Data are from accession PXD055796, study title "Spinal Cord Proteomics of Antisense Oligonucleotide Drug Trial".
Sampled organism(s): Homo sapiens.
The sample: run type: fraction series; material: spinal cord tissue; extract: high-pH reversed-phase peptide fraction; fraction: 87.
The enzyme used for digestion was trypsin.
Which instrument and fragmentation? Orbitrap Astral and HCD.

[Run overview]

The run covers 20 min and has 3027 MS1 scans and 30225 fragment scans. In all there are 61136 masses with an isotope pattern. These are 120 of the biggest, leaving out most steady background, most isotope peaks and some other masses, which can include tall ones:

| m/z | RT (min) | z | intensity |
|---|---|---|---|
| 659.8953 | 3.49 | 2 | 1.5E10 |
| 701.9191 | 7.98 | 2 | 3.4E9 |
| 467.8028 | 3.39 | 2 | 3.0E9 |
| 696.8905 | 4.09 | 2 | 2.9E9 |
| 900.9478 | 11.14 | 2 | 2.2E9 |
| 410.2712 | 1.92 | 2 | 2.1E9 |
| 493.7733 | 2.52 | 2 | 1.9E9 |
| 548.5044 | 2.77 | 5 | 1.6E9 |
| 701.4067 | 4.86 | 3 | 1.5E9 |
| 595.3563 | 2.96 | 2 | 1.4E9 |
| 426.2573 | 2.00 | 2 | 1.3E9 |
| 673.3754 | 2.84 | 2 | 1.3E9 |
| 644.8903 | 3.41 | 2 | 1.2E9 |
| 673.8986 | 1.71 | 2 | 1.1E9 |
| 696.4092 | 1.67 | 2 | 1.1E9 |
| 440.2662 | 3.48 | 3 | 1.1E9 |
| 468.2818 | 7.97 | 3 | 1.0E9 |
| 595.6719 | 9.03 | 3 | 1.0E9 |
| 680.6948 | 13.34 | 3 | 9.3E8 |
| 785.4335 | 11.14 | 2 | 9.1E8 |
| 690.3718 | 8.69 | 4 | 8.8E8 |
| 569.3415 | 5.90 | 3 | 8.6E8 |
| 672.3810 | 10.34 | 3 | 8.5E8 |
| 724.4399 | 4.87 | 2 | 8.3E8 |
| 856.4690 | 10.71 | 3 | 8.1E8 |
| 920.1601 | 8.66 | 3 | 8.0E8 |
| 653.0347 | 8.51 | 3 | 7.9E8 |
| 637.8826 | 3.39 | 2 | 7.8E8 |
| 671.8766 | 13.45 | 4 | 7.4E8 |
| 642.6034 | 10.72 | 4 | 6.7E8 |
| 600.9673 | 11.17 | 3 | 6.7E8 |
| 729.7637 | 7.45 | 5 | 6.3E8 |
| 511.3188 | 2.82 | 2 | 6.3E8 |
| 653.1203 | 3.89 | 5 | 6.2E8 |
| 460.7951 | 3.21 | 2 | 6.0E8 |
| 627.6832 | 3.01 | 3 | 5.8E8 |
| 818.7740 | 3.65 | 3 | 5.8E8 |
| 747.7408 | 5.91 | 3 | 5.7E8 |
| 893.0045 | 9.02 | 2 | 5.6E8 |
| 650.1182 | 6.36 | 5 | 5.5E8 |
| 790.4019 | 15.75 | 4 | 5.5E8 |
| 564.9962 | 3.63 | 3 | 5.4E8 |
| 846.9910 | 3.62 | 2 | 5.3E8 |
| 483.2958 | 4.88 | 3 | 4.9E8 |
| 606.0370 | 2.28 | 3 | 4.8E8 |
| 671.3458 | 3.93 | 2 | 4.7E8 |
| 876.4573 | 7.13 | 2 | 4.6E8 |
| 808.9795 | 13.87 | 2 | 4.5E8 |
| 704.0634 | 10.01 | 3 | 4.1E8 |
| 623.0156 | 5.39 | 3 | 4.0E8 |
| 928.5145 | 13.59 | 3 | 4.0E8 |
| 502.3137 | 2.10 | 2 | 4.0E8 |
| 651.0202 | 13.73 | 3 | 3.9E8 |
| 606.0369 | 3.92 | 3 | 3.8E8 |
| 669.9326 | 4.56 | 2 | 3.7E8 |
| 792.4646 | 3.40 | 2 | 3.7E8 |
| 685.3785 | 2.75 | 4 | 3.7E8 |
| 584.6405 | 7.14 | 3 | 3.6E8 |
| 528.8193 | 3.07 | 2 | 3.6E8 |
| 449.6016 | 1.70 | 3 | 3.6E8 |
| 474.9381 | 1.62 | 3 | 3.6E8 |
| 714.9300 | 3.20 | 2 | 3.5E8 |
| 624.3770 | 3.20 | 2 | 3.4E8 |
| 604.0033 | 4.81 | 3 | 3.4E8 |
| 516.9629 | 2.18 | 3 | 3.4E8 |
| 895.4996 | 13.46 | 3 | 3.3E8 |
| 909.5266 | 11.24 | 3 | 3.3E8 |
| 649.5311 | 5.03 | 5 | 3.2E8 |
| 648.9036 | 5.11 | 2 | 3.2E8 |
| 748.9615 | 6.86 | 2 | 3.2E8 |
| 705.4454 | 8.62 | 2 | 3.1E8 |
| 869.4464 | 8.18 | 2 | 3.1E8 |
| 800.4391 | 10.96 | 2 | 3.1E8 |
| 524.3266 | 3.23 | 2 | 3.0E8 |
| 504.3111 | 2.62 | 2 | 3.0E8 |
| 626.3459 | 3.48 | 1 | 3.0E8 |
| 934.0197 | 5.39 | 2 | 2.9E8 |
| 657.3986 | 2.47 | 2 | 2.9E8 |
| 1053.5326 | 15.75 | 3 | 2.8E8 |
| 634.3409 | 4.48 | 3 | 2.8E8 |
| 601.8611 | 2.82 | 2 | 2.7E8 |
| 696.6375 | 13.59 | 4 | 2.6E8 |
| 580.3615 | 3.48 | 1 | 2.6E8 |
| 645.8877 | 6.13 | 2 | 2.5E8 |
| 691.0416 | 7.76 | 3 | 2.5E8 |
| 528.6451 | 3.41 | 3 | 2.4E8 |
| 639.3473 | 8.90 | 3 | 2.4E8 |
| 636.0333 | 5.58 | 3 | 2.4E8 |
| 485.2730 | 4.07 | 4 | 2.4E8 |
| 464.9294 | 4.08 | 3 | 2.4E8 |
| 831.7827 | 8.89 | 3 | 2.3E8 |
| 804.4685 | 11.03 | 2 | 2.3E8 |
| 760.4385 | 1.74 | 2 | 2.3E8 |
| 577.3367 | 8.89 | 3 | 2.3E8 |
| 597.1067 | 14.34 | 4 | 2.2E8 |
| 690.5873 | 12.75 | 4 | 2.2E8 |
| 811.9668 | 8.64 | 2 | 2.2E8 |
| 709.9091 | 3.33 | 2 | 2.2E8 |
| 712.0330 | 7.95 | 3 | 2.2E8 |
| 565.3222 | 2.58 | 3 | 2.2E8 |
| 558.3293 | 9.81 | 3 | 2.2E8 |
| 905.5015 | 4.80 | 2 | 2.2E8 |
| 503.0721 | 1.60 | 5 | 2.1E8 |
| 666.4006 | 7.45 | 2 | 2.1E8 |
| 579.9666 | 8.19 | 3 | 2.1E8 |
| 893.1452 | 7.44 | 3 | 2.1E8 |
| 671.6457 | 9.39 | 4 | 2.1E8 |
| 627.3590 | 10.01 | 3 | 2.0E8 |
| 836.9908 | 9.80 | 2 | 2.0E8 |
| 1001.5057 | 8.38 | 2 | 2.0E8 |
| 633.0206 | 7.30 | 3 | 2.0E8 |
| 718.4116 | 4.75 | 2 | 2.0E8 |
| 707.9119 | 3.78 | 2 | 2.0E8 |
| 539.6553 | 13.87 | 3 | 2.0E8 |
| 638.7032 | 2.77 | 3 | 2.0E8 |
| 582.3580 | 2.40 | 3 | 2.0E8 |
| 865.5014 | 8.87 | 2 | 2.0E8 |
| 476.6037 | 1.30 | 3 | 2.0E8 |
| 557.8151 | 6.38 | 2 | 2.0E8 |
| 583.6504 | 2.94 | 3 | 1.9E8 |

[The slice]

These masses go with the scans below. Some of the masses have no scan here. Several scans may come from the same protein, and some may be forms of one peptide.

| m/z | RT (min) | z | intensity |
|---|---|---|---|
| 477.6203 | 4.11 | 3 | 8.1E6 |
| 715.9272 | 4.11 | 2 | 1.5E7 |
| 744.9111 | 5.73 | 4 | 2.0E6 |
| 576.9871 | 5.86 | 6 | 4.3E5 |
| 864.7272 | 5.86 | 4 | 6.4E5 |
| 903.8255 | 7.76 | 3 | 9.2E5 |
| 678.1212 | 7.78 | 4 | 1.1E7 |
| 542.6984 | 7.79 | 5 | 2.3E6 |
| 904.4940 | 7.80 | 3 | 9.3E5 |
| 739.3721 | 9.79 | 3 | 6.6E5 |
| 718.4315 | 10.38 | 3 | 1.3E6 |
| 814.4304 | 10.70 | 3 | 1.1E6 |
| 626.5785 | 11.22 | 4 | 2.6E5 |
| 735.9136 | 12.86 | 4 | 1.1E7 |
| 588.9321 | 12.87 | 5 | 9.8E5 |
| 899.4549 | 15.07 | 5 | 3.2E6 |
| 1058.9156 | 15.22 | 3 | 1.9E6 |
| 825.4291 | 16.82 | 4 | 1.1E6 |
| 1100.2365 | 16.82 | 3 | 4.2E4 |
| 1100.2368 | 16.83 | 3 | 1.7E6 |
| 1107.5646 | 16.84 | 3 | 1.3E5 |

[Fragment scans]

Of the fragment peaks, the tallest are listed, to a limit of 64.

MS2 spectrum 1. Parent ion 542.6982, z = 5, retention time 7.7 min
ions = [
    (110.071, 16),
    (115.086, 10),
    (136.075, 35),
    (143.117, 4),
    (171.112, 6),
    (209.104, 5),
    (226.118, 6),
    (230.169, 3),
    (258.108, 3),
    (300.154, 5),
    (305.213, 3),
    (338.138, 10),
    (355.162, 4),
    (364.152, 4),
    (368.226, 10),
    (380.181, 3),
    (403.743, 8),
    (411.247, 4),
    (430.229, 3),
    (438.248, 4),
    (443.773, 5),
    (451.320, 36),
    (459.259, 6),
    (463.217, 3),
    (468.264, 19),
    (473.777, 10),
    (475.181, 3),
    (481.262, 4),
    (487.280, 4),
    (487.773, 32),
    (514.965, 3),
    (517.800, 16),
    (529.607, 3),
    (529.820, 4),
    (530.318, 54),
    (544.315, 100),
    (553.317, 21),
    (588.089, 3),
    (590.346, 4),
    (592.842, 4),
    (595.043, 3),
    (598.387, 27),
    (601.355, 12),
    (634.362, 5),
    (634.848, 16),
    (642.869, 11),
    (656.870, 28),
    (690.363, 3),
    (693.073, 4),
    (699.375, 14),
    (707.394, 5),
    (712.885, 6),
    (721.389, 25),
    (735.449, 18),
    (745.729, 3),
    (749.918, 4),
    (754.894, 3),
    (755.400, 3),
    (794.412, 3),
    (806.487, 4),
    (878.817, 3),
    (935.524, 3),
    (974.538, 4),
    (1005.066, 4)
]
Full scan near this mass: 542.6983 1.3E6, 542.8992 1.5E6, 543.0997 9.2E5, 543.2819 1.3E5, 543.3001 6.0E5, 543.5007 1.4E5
Sequence: [+304.2071]-AVDRPMLPQEYAVEAHFK[+304.2071]
Assignment confidence: firm
Assigned peaks:
451.320 y1
598.387 y2
735.449 y3
368.226 y3²⁺
806.487 y4
403.743 y4²⁺
935.524 y5
468.264 y5²⁺
517.800 y6²⁺
553.317 y7²⁺
634.848 y8²⁺
699.375 y9²⁺
745.729 y16³⁺
590.346 b3
974.538 b6
487.773 b6²⁺
544.315 b7²⁺
592.842 b8²⁺
656.870 b9²⁺
721.389 b10²⁺
459.259 y5-H2O²⁺
690.363 y9-H2O²⁺
754.894 y10-NH3²⁺
712.885 b10-NH3²⁺
794.412 b11-NH3²⁺
143.117 AV-CO internal
171.112 AV internal
209.104 AH internal
226.118 PQ internal
258.108 QE internal
300.154 AVE internal
355.162 PQE internal
364.152 EYA internal
463.217 EYAV internal
110.071 imm(H)
136.075 imm(Y)
305.213 tag ion
755.400 y10-NH3²⁺ isotope

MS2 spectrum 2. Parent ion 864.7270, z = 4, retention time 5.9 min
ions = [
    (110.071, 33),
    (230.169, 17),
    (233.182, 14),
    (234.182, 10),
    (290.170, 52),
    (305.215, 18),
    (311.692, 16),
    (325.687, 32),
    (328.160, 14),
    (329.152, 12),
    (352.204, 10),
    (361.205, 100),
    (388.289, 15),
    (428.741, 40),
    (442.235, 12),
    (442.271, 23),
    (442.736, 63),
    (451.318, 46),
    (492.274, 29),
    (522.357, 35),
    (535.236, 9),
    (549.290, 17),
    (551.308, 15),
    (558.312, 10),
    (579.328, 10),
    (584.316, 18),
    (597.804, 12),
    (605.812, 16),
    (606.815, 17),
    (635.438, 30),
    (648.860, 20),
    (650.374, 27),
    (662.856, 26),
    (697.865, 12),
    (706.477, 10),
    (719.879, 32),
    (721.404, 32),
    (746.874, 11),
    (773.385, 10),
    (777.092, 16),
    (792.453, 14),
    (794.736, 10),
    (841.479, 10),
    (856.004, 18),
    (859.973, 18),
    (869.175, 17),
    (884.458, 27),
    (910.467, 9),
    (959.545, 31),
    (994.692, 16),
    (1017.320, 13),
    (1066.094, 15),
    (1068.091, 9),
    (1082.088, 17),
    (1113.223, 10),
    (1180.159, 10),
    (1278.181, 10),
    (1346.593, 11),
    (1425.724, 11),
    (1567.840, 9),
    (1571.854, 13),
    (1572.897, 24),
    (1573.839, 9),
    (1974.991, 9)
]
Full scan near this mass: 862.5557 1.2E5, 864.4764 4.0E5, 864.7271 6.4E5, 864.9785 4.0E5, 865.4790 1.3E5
Sequence: [+304.2071]-HHAAYVNNLNVTEEK[+304.2071]YQEALAK[+304.2071] as its M+1 isotope
Assignment confidence: firm
Assigned peaks:
451.318 y1
522.357 y2
635.438 y3
706.477 y4
959.545 y11²⁺
1066.094 y13²⁺
442.271 b1
579.328 b2
290.170 b2²⁺
650.374 b3
325.687 b3²⁺
721.404 b4
361.205 b4²⁺
884.458 b5
442.736 b5²⁺
492.274 b6²⁺
549.290 b7²⁺
662.856 b9²⁺
442.235 b9³⁺
719.879 b10²⁺
777.092 b15³⁺
352.204 b4-H2O²⁺
597.804 b8-NH3²⁺
859.973 precursor-H2O⁴⁺
328.160 VNN internal
110.071 imm(H)
305.215 tag ion

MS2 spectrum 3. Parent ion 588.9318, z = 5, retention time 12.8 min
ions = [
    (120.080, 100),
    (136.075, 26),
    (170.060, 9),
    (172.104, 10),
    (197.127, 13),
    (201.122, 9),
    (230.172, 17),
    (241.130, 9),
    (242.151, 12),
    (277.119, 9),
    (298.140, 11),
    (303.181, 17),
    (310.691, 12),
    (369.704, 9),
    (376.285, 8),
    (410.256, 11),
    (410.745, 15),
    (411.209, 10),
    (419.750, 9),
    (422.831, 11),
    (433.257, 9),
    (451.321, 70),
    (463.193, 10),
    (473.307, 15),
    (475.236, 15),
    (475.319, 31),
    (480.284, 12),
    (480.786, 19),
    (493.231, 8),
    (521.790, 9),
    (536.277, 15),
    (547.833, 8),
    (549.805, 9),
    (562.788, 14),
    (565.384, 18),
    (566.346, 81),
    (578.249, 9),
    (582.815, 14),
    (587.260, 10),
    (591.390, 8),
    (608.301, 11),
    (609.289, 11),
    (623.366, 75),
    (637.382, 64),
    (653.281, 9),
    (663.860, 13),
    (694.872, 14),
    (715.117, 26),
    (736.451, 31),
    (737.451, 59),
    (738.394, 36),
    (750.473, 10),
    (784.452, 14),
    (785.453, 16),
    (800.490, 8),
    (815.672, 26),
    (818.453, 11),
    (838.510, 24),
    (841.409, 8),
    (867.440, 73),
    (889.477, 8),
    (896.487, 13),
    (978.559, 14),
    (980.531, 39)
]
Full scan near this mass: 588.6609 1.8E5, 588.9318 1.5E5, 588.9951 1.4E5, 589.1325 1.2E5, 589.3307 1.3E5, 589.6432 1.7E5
Sequence: [+304.2071]-GIYVTRVSEGGPAEIAGLQ[+0.9840]IGDK[+304.2071] as its M+1 isotope
Assignment confidence: fair
Assigned peaks:
451.321 y1
566.346 y2
623.366 y3
736.451 y4
475.319 b2
737.451 b4
303.181 y3-H2O²⁺
480.786 y6-H2O²⁺
242.151 IAG internal
298.140 PAE internal
136.075 imm(Y)

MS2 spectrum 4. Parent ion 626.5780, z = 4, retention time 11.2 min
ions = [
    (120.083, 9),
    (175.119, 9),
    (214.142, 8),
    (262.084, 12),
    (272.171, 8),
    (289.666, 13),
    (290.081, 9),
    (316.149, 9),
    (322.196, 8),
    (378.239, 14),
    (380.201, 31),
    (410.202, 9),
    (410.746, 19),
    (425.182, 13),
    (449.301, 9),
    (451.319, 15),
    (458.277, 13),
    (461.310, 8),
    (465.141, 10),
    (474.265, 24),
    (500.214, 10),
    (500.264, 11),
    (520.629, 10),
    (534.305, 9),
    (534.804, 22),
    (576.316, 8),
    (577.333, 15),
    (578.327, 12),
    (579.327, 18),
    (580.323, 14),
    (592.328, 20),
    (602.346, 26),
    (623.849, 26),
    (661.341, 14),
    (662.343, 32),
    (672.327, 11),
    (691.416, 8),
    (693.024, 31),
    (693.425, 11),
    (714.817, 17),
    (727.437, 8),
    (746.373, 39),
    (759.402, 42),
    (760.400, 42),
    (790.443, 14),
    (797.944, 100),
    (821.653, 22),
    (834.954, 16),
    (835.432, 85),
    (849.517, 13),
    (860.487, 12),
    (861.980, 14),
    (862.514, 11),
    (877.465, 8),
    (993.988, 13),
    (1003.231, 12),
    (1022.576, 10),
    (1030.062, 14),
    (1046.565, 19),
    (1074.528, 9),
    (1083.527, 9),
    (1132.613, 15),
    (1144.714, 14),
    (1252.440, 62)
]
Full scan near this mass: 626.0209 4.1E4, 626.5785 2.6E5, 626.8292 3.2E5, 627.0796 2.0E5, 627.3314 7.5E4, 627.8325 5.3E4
Sequence: [+304.2071]-LC[+57.0215]LQQGQLC[+57.0215]EPLPSLAESR
Assignment confidence: good
Assigned peaks:
175.119 y1
662.343 y6
759.402 y7
380.201 y7²⁺
578.327 b2
691.416 b3
1132.613 b7

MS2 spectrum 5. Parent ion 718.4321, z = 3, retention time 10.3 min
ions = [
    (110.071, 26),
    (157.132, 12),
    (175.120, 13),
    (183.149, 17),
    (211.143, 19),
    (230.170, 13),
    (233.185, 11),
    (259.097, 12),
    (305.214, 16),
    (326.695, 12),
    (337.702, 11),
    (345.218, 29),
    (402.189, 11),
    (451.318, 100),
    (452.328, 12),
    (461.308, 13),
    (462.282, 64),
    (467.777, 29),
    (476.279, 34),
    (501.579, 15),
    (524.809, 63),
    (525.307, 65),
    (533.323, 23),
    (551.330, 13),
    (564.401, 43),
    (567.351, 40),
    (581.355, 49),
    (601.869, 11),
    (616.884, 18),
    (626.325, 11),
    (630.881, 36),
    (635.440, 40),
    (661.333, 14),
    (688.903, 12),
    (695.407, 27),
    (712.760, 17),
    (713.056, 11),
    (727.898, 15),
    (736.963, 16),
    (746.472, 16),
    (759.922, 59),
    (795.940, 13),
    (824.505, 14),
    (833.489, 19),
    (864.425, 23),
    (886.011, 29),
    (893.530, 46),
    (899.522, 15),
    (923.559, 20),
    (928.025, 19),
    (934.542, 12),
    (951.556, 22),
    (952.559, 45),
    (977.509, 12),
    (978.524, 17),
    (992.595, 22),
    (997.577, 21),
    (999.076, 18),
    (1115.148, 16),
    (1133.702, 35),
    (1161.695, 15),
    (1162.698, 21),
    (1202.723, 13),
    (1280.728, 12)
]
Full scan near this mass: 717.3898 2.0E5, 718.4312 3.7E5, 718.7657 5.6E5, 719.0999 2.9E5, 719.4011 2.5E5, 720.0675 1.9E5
Sequence: [+304.2071]-RVEYVPLVEEALK[+304.2071]
Assignment confidence: firm
Assigned peaks:
451.318 y1
564.401 y2
635.440 y3
893.530 y5
992.595 y6
1202.723 y8
601.869 y8²⁺
461.308 b1
345.218 b3²⁺
951.556 b5
476.279 b5²⁺
524.809 b6²⁺
1161.695 b7
581.355 b7²⁺
630.881 b8²⁺
695.407 b9²⁺
759.922 b10²⁺
746.472 y4-H2O
934.542 b5-NH3
467.777 b5-NH3²⁺
923.559 a5
1133.702 a7
712.760 precursor-NH3³⁺
183.149 PL-CO internal
211.143 PL internal
305.214 tag ion
525.307 b6²⁺ isotope
1162.698 b7 isotope

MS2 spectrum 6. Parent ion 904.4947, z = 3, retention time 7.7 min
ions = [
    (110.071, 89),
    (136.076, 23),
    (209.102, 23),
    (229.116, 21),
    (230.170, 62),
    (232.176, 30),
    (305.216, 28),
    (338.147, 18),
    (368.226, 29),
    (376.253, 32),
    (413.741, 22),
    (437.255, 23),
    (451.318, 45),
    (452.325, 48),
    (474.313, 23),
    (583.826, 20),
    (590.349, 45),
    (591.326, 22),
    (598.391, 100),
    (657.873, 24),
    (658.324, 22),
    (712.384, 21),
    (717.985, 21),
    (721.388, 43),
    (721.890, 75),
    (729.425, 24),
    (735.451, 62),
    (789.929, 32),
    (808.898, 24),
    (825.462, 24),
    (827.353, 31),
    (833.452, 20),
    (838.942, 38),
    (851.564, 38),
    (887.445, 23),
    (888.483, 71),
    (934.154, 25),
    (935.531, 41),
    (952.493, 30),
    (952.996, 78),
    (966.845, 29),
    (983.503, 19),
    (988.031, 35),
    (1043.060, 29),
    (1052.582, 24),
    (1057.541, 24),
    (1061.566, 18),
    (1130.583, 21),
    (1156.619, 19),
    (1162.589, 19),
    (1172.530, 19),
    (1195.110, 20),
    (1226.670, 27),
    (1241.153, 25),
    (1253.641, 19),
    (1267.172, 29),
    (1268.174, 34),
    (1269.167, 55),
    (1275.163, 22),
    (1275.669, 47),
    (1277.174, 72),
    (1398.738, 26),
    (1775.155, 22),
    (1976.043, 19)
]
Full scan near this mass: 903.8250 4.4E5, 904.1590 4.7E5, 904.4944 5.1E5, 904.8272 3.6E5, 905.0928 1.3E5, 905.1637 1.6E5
Sequence: [+304.2071]-AVDRPMLPQEYAVEAHFK[+304.2071] as its M+2 isotope
Assignment confidence: tentative
Next best: [+304.2071]-AVDRPMLPQ[+0.9840]EYAVEAHFK[+304.2071] as its M+1 isotope (tentative)
Assigned peaks for the first candidate:
451.318 y1
598.391 y2
735.451 y3
368.226 y3²⁺
935.531 y5
376.253 b1
590.349 b3
721.388 b10²⁺
952.493 b14²⁺
988.031 b15²⁺
729.425 b4-NH3
413.741 b5-NH3²⁺
583.826 b8-H2O²⁺
712.384 b10-H2O²⁺
338.147 EAH internal
110.071 imm(H)
136.076 imm(Y)
305.216 tag ion
721.890 b10²⁺ isotope
952.996 b14²⁺ isotope

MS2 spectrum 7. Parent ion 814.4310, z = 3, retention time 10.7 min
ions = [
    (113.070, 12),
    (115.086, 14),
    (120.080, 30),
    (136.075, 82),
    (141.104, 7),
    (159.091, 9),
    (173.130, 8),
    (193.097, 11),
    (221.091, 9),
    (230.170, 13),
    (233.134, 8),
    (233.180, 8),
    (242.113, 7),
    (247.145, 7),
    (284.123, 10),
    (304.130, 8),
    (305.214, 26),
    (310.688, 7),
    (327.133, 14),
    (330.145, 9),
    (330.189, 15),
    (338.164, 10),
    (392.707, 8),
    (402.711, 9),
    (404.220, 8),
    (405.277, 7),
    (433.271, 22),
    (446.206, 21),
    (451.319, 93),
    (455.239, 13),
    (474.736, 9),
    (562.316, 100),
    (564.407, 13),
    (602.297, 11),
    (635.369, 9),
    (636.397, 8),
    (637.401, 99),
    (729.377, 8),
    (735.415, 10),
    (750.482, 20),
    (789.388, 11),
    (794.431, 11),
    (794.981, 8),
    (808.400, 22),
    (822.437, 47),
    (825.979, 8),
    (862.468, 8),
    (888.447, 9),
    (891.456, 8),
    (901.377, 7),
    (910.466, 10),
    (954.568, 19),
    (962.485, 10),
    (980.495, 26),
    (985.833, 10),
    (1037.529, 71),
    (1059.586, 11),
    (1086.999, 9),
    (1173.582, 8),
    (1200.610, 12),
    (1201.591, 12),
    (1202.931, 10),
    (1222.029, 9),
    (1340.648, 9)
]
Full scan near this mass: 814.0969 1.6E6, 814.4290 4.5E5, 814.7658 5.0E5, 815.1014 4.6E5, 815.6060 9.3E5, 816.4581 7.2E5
Sequence: [+304.2071]-QEPYSAGYREGFLWK[+304.2071] as its M+2 isotope
Assignment confidence: good
Assigned peaks:
451.319 y1
637.401 y2
750.482 y3
954.568 y5
433.271 b1
562.316 b2
822.437 b4
980.495 b6
1037.529 b7
310.688 y2-NH3²⁺
891.456 b5-H2O
962.485 b6-H2O
405.277 a1
794.431 a4
193.097 GY-CO internal
221.091 GY internal
120.080 imm(F)
136.075 imm(Y)
159.091 imm(W)
305.214 tag ion

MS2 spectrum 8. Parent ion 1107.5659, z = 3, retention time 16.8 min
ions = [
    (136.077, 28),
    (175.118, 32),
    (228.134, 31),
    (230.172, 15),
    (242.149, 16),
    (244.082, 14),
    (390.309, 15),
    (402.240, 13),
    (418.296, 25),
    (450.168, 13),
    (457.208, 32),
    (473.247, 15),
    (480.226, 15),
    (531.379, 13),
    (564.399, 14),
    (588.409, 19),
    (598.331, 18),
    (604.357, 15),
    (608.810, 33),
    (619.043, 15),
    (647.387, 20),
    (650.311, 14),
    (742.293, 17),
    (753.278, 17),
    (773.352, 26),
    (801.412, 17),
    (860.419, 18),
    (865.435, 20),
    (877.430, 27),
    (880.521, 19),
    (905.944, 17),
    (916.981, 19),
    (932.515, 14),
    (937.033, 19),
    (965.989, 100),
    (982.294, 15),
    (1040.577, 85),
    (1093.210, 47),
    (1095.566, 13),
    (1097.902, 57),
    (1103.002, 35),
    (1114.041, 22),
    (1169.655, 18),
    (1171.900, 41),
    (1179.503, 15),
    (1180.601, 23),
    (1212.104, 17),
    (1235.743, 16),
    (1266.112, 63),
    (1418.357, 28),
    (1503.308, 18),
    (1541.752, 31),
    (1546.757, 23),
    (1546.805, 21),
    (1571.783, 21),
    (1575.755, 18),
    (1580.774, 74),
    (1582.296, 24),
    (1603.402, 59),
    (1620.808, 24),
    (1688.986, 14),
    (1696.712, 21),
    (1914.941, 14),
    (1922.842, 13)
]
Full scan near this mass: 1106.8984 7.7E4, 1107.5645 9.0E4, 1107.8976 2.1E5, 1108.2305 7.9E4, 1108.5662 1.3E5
Sequence: none found

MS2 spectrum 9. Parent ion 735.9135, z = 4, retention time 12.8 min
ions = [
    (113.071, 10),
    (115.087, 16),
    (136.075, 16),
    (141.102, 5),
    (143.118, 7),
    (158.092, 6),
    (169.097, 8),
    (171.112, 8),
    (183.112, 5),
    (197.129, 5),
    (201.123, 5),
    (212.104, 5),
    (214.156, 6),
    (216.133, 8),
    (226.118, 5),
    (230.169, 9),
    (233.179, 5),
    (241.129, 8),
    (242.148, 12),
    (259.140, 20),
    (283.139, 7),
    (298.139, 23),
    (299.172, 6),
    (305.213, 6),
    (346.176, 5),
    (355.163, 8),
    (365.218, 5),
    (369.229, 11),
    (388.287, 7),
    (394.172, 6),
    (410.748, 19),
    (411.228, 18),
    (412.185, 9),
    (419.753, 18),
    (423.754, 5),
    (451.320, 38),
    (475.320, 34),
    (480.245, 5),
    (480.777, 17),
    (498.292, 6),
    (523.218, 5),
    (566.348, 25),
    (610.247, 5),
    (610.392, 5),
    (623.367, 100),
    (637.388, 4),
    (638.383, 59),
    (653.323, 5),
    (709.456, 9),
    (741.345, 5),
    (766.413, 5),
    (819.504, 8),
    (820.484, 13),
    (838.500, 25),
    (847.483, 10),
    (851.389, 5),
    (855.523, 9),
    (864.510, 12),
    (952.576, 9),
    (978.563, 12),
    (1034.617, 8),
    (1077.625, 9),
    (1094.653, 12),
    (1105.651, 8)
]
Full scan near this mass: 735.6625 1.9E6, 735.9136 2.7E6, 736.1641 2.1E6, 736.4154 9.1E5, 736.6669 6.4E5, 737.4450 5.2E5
Sequence: [+304.2071]-GIYVTRVSEGGPAEIAGLQIGDK[+304.2071] as its M+2 isotope
Assignment confidence: good
Assigned peaks:
451.320 y1
566.348 y2
623.367 y3
864.510 y5
1034.617 y7
1105.651 y8
475.320 b2
638.383 b3
838.500 b5
847.483 y5-NH3
423.754 y5-H2O²⁺
820.484 b5-H2O
610.392 a3
141.102 PA-CO internal
143.118 GL-CO internal
169.097 PA internal
171.112 GL internal
183.112 VT-H2O internal
201.123 VT internal
212.104 GGP internal
214.156 LQ-CO internal
226.118 GPA internal
242.148 LQ internal
283.139 GGPA internal
298.139 PAE internal
299.172 GLQ internal
355.163 GPAE internal
136.075 imm(Y)
305.213 tag ion

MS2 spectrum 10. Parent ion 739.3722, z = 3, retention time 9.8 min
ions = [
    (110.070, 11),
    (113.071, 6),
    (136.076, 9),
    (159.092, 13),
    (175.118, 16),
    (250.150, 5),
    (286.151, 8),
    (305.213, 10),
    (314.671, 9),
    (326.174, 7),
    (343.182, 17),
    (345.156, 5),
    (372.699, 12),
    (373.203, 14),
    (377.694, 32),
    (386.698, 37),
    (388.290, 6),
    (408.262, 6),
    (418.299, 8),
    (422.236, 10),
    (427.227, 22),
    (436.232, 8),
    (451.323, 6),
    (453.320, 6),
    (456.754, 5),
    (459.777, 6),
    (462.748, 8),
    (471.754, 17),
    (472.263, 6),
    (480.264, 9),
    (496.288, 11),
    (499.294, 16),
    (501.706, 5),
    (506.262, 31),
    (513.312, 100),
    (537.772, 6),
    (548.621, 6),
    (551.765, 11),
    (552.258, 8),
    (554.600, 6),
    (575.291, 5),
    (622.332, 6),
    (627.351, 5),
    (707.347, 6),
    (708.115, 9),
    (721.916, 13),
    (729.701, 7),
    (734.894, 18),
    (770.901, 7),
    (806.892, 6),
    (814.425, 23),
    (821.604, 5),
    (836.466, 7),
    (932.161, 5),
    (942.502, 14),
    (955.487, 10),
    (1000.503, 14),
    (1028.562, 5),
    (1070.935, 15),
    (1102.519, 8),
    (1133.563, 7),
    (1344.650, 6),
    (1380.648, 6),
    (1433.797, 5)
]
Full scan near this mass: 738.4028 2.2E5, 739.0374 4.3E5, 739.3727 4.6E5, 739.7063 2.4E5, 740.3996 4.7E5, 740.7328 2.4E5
Sequence: [+304.2071]-GHEGSVAC[+57.0215]LWWDPIQR as its M+1 isotope
Assignment confidence: firm
Assigned peaks:
175.118 y1
513.312 y4
814.425 y6
1000.503 y7
1344.650 y10
499.294 b2
250.150 b2²⁺
314.671 b3²⁺
343.182 b4²⁺
386.698 b5²⁺
436.232 b6²⁺
942.502 b7
471.754 b7²⁺
1102.519 b8
551.765 b8²⁺
286.151 y2-NH3
496.288 y4-NH3
377.694 b5-H2O²⁺
427.227 b6-H2O²⁺
462.748 b7-H2O²⁺
345.156 AC[+57.0215]L internal
110.070 imm(H)
159.092 imm(W)
305.213 tag ion

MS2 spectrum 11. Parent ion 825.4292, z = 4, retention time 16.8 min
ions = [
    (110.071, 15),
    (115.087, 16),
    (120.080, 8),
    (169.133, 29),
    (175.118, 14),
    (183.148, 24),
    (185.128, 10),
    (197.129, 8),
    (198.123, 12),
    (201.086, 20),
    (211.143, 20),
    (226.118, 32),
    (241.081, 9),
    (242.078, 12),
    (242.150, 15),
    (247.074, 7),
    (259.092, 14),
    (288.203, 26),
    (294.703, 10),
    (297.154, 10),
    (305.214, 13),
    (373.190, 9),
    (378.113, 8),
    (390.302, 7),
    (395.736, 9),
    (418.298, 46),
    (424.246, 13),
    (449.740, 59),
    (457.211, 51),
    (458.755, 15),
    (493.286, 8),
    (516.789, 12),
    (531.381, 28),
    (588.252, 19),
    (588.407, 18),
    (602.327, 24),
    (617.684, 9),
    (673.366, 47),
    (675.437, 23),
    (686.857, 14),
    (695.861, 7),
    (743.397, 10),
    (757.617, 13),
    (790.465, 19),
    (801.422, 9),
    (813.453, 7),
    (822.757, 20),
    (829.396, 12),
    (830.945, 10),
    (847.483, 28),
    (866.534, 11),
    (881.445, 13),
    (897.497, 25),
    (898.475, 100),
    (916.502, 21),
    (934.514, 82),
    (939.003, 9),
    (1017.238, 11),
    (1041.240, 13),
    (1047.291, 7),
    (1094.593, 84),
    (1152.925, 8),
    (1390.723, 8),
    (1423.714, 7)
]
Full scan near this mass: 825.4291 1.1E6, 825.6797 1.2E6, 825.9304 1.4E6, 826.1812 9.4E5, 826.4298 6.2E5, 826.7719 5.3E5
Sequence: [+304.2071]-LLGSDGSPLMDMLQLAEEPVPQAGQELR
Assignment confidence: firm
Assigned peaks:
175.118 y1
288.203 y2
602.327 y5
673.366 y6
801.422 y7
898.475 y8
449.740 y8²⁺
1094.593 y10
1423.714 y13
418.298 b1
531.381 b2
588.407 b3
675.437 b4
790.465 b5
847.483 b6
934.514 b7
1390.723 b11
881.445 y8-NH3
916.502 b7-H2O
390.302 a1
169.133 PV-CO internal
183.148 PL-CO internal
185.128 LA internal
197.129 PV internal
198.123 PQ-CO internal
201.086 AE internal
211.143 PL internal
226.118 PQ internal
241.081 EE-H2O internal
242.150 LQ internal
247.074 MD internal
259.092 EE internal
297.154 PQA internal
373.190 MLQ internal
378.113 MDM internal
457.211 PLMD internal
588.252 PLMDM internal
305.214 tag ion

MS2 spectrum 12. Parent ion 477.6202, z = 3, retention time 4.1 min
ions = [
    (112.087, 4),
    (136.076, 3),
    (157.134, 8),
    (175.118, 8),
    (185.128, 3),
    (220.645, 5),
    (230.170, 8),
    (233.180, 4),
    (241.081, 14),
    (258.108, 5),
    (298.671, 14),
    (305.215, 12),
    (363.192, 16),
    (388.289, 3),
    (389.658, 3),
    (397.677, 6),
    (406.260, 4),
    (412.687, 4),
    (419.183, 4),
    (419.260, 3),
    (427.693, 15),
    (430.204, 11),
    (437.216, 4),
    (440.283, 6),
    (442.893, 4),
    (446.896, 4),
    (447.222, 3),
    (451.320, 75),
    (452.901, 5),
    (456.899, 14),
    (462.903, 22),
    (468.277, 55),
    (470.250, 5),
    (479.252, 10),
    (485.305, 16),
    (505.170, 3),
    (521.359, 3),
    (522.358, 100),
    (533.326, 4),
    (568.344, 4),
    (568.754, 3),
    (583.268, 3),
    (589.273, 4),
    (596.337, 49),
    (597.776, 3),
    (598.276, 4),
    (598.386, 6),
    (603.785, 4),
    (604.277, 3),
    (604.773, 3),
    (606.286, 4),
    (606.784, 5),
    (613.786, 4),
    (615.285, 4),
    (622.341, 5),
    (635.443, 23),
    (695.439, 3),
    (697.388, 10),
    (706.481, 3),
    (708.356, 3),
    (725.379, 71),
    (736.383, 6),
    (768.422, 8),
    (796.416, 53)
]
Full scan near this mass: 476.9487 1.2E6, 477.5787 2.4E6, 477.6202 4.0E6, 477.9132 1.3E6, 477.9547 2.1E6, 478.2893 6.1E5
Sequence: [+304.2071]-YQEALAK[+304.2071]
Assignment confidence: firm
Assigned peaks:
451.320 y1
522.358 y2
635.443 y3
706.481 y4
468.277 b1
596.337 b2
725.379 b3
796.416 b4
708.356 b3-NH3
440.283 a1
568.344 a2
697.388 a3
768.422 a4
157.134 AL-CO internal
185.128 AL internal
258.108 QE internal
136.076 imm(Y)
305.215 tag ion

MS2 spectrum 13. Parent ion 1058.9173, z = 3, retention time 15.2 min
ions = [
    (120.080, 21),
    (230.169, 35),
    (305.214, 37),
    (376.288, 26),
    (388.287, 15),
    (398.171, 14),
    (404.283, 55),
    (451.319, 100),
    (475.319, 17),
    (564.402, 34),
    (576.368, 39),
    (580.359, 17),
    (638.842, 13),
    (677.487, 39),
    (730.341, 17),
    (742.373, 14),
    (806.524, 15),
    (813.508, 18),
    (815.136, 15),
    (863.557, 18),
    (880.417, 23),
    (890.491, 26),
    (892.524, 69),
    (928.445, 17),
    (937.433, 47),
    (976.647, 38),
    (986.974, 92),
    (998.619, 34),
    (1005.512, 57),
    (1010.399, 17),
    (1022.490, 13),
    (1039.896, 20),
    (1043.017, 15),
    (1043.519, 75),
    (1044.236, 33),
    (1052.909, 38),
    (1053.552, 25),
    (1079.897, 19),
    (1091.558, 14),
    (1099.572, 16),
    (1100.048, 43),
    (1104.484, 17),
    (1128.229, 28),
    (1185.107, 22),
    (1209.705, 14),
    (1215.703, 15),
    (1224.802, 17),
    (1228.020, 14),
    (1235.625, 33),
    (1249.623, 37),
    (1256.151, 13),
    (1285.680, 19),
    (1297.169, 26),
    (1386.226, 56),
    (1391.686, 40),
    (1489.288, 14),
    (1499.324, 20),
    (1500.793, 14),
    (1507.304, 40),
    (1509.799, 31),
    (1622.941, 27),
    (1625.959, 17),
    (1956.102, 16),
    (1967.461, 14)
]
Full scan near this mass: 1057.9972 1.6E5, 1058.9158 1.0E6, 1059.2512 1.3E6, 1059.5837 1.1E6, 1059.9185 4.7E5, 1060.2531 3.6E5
Sequence: no reliable match

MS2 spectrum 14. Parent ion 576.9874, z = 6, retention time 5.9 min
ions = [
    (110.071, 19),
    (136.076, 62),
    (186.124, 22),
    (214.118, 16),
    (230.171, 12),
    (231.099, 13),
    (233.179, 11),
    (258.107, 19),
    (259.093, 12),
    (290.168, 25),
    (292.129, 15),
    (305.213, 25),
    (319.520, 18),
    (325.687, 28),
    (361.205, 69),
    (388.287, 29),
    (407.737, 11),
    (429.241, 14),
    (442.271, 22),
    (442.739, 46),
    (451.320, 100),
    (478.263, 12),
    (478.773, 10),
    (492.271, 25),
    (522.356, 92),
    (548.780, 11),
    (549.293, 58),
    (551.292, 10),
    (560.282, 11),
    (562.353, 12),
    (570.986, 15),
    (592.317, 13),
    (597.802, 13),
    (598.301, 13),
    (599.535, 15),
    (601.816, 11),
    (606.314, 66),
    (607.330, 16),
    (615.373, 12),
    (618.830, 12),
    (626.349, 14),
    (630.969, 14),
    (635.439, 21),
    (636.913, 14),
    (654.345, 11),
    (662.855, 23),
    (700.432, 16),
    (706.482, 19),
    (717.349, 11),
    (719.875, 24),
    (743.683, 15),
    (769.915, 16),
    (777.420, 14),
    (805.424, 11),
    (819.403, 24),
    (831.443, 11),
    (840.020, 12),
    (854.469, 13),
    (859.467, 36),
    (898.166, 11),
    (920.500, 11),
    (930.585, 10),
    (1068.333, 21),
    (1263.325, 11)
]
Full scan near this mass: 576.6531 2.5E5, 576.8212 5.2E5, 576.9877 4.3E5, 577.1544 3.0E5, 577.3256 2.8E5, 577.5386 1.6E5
Sequence: [+304.2071]-HHAAYVNNLNVTEEK[+304.2071]YQEALAK[+304.2071] as its M+2 isotope
Assignment confidence: firm
Assigned peaks:
451.320 y1
522.356 y2
635.439 y3
706.482 y4
442.271 b1
290.168 b2²⁺
325.687 b3²⁺
361.205 b4²⁺
442.739 b5²⁺
492.271 b6²⁺
549.293 b7²⁺
606.314 b8²⁺
662.855 b9²⁺
719.875 b10²⁺
831.443 b16³⁺
597.802 b8-NH3²⁺
654.345 b9-NH3²⁺
186.124 VN-CO internal
214.118 VN internal
258.107 QE internal
259.093 EE internal
292.129 YQ internal
562.353 EK[+304.2071] internal
110.071 imm(H)
136.076 imm(Y)
305.213 tag ion
598.301 b8-NH3²⁺ isotope

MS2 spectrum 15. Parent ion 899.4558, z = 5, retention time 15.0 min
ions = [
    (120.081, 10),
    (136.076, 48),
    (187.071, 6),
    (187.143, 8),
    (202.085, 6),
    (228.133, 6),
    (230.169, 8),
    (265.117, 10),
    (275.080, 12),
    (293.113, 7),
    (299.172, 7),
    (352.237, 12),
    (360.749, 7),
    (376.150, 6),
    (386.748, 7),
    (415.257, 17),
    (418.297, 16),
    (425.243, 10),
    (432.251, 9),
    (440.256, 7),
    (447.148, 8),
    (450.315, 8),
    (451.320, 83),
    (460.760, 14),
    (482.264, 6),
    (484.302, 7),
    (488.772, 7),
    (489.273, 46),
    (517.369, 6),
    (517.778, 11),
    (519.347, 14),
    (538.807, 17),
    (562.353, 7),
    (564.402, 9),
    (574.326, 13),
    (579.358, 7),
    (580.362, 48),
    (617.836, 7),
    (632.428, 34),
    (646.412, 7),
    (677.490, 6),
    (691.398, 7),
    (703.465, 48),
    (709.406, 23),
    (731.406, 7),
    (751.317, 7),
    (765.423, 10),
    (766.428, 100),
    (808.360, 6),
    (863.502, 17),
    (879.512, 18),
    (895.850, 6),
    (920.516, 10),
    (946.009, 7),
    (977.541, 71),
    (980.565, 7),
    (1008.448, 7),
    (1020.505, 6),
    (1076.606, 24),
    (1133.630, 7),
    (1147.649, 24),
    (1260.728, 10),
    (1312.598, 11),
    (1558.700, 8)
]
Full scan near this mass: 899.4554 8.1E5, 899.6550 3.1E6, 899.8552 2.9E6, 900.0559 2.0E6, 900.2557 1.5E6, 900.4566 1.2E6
Sequence: [+304.2071]-LTLAC[+57.0215]GGVALNSFDDLSPDC[+57.0215]LGHAGLVYEYTLGEEK[+304.2071]
Assignment confidence: good
Assigned peaks:
451.320 y1
580.362 y2
709.406 y3
766.428 y4
879.512 y5
440.256 y5²⁺
980.565 y6
418.297 b1
519.347 b2
632.428 b3
703.465 b4
863.502 b5
920.516 b6
977.541 b7
1076.606 b8
1147.649 b9
1260.728 b10
562.353 y2-H2O
691.398 y3-H2O
482.264 y6-NH3²⁺
895.850 precursor-H2O⁵⁺
187.071 GE internal
228.133 LN internal
265.117 YT internal
275.080 C[+57.0215]GG internal
293.113 YE internal
299.172 ALN internal
120.081 imm(F)
136.076 imm(Y)

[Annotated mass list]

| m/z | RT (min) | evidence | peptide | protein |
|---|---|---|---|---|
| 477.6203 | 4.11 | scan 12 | [+304.2071]-YQEALAK[+304.2071] | SOD2 |
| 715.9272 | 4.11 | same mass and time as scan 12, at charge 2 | [+304.2071]-YQEALAK[+304.2071] | SOD2 |
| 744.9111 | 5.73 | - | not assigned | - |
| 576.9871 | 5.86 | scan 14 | [+304.2071]-HHAAYVNNLNVTEEK[+304.2071]YQEALAK[+304.2071] as its M+2 isotope | SOD2 |
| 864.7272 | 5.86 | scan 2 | [+304.2071]-HHAAYVNNLNVTEEK[+304.2071]YQEALAK[+304.2071] as its M+1 isotope | SOD2 |
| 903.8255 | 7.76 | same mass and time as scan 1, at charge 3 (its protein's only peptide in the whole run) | [+304.2071]-AVDRPMLPQEYAVEAHFK[+304.2071] | ADAP1 (rests on one peptide) |
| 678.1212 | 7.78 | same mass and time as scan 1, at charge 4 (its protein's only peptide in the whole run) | [+304.2071]-AVDRPMLPQEYAVEAHFK[+304.2071] | ADAP1 (rests on one peptide) |
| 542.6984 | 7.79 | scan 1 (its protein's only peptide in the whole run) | [+304.2071]-AVDRPMLPQEYAVEAHFK[+304.2071] | ADAP1 (rests on one peptide) |
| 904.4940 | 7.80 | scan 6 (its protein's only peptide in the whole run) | [+304.2071]-AVDRPMLPQEYAVEAHFK[+304.2071] as its M+2 isotope (uncertain) | ADAP1 (rests on one peptide) |
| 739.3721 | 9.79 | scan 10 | [+304.2071]-GHEGSVAC[+57.0215]LWWDPIQR as its M+1 isotope | WDFY1 |
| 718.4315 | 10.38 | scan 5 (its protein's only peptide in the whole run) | [+304.2071]-RVEYVPLVEEALK[+304.2071] | ACSS3 (rests on one peptide) |
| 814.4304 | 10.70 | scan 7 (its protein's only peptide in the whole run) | [+304.2071]-QEPYSAGYREGFLWK[+304.2071] as its M+2 isotope | ADAP1 (rests on one peptide) |
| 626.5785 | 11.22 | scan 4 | [+304.2071]-LC[+57.0215]LQQGQLC[+57.0215]EPLPSLAESR | NAPRT |
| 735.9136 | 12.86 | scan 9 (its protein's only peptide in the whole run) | [+304.2071]-GIYVTRVSEGGPAEIAGLQIGDK[+304.2071] as its M+2 isotope | TAX1BP3 (rests on one peptide) |
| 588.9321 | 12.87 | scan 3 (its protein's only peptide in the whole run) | [+304.2071]-GIYVTRVSEGGPAEIAGLQ[+0.9840]IGDK[+304.2071] as its M+1 isotope (uncertain) | TAX1BP3, if the peptide is right (rests on one peptide) |
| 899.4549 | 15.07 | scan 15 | [+304.2071]-LTLAC[+57.0215]GGVALNSFDDLSPDC[+57.0215]LGHAGLVYEYTLGEEK[+304.2071] | CCT6A |
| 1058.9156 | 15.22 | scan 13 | not assigned | - |
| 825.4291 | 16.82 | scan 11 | [+304.2071]-LLGSDGSPLMDMLQLAEEPVPQAGQELR | NAPRT |
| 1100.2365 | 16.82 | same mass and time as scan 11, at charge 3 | [+304.2071]-LLGSDGSPLMDMLQLAEEPVPQAGQELR | NAPRT |
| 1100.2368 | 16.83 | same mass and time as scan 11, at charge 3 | [+304.2071]-LLGSDGSPLMDMLQLAEEPVPQAGQELR | NAPRT |
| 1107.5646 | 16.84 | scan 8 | not assigned | - |

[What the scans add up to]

- Scans 1, 6 and 7: 2 peptides of Arf-GAP with dual PH domain-containing protein 1 (ADAP1, O75689). These scans cover residues 124-138 and 354-371 of its 374 residues.
- Scans 2, 12 and 14: 2 peptides of Superoxide dismutase [Mn], mitochondrial (SOD2, P04179). These scans cover residues 54-75 of its 222 residues.
- Scans 4 and 11: 2 peptides of Nicotinate phosphoribosyltransferase (NAPRT, Q6XQN6). These scans cover residues 426-453 and 476-494 of its 538 residues.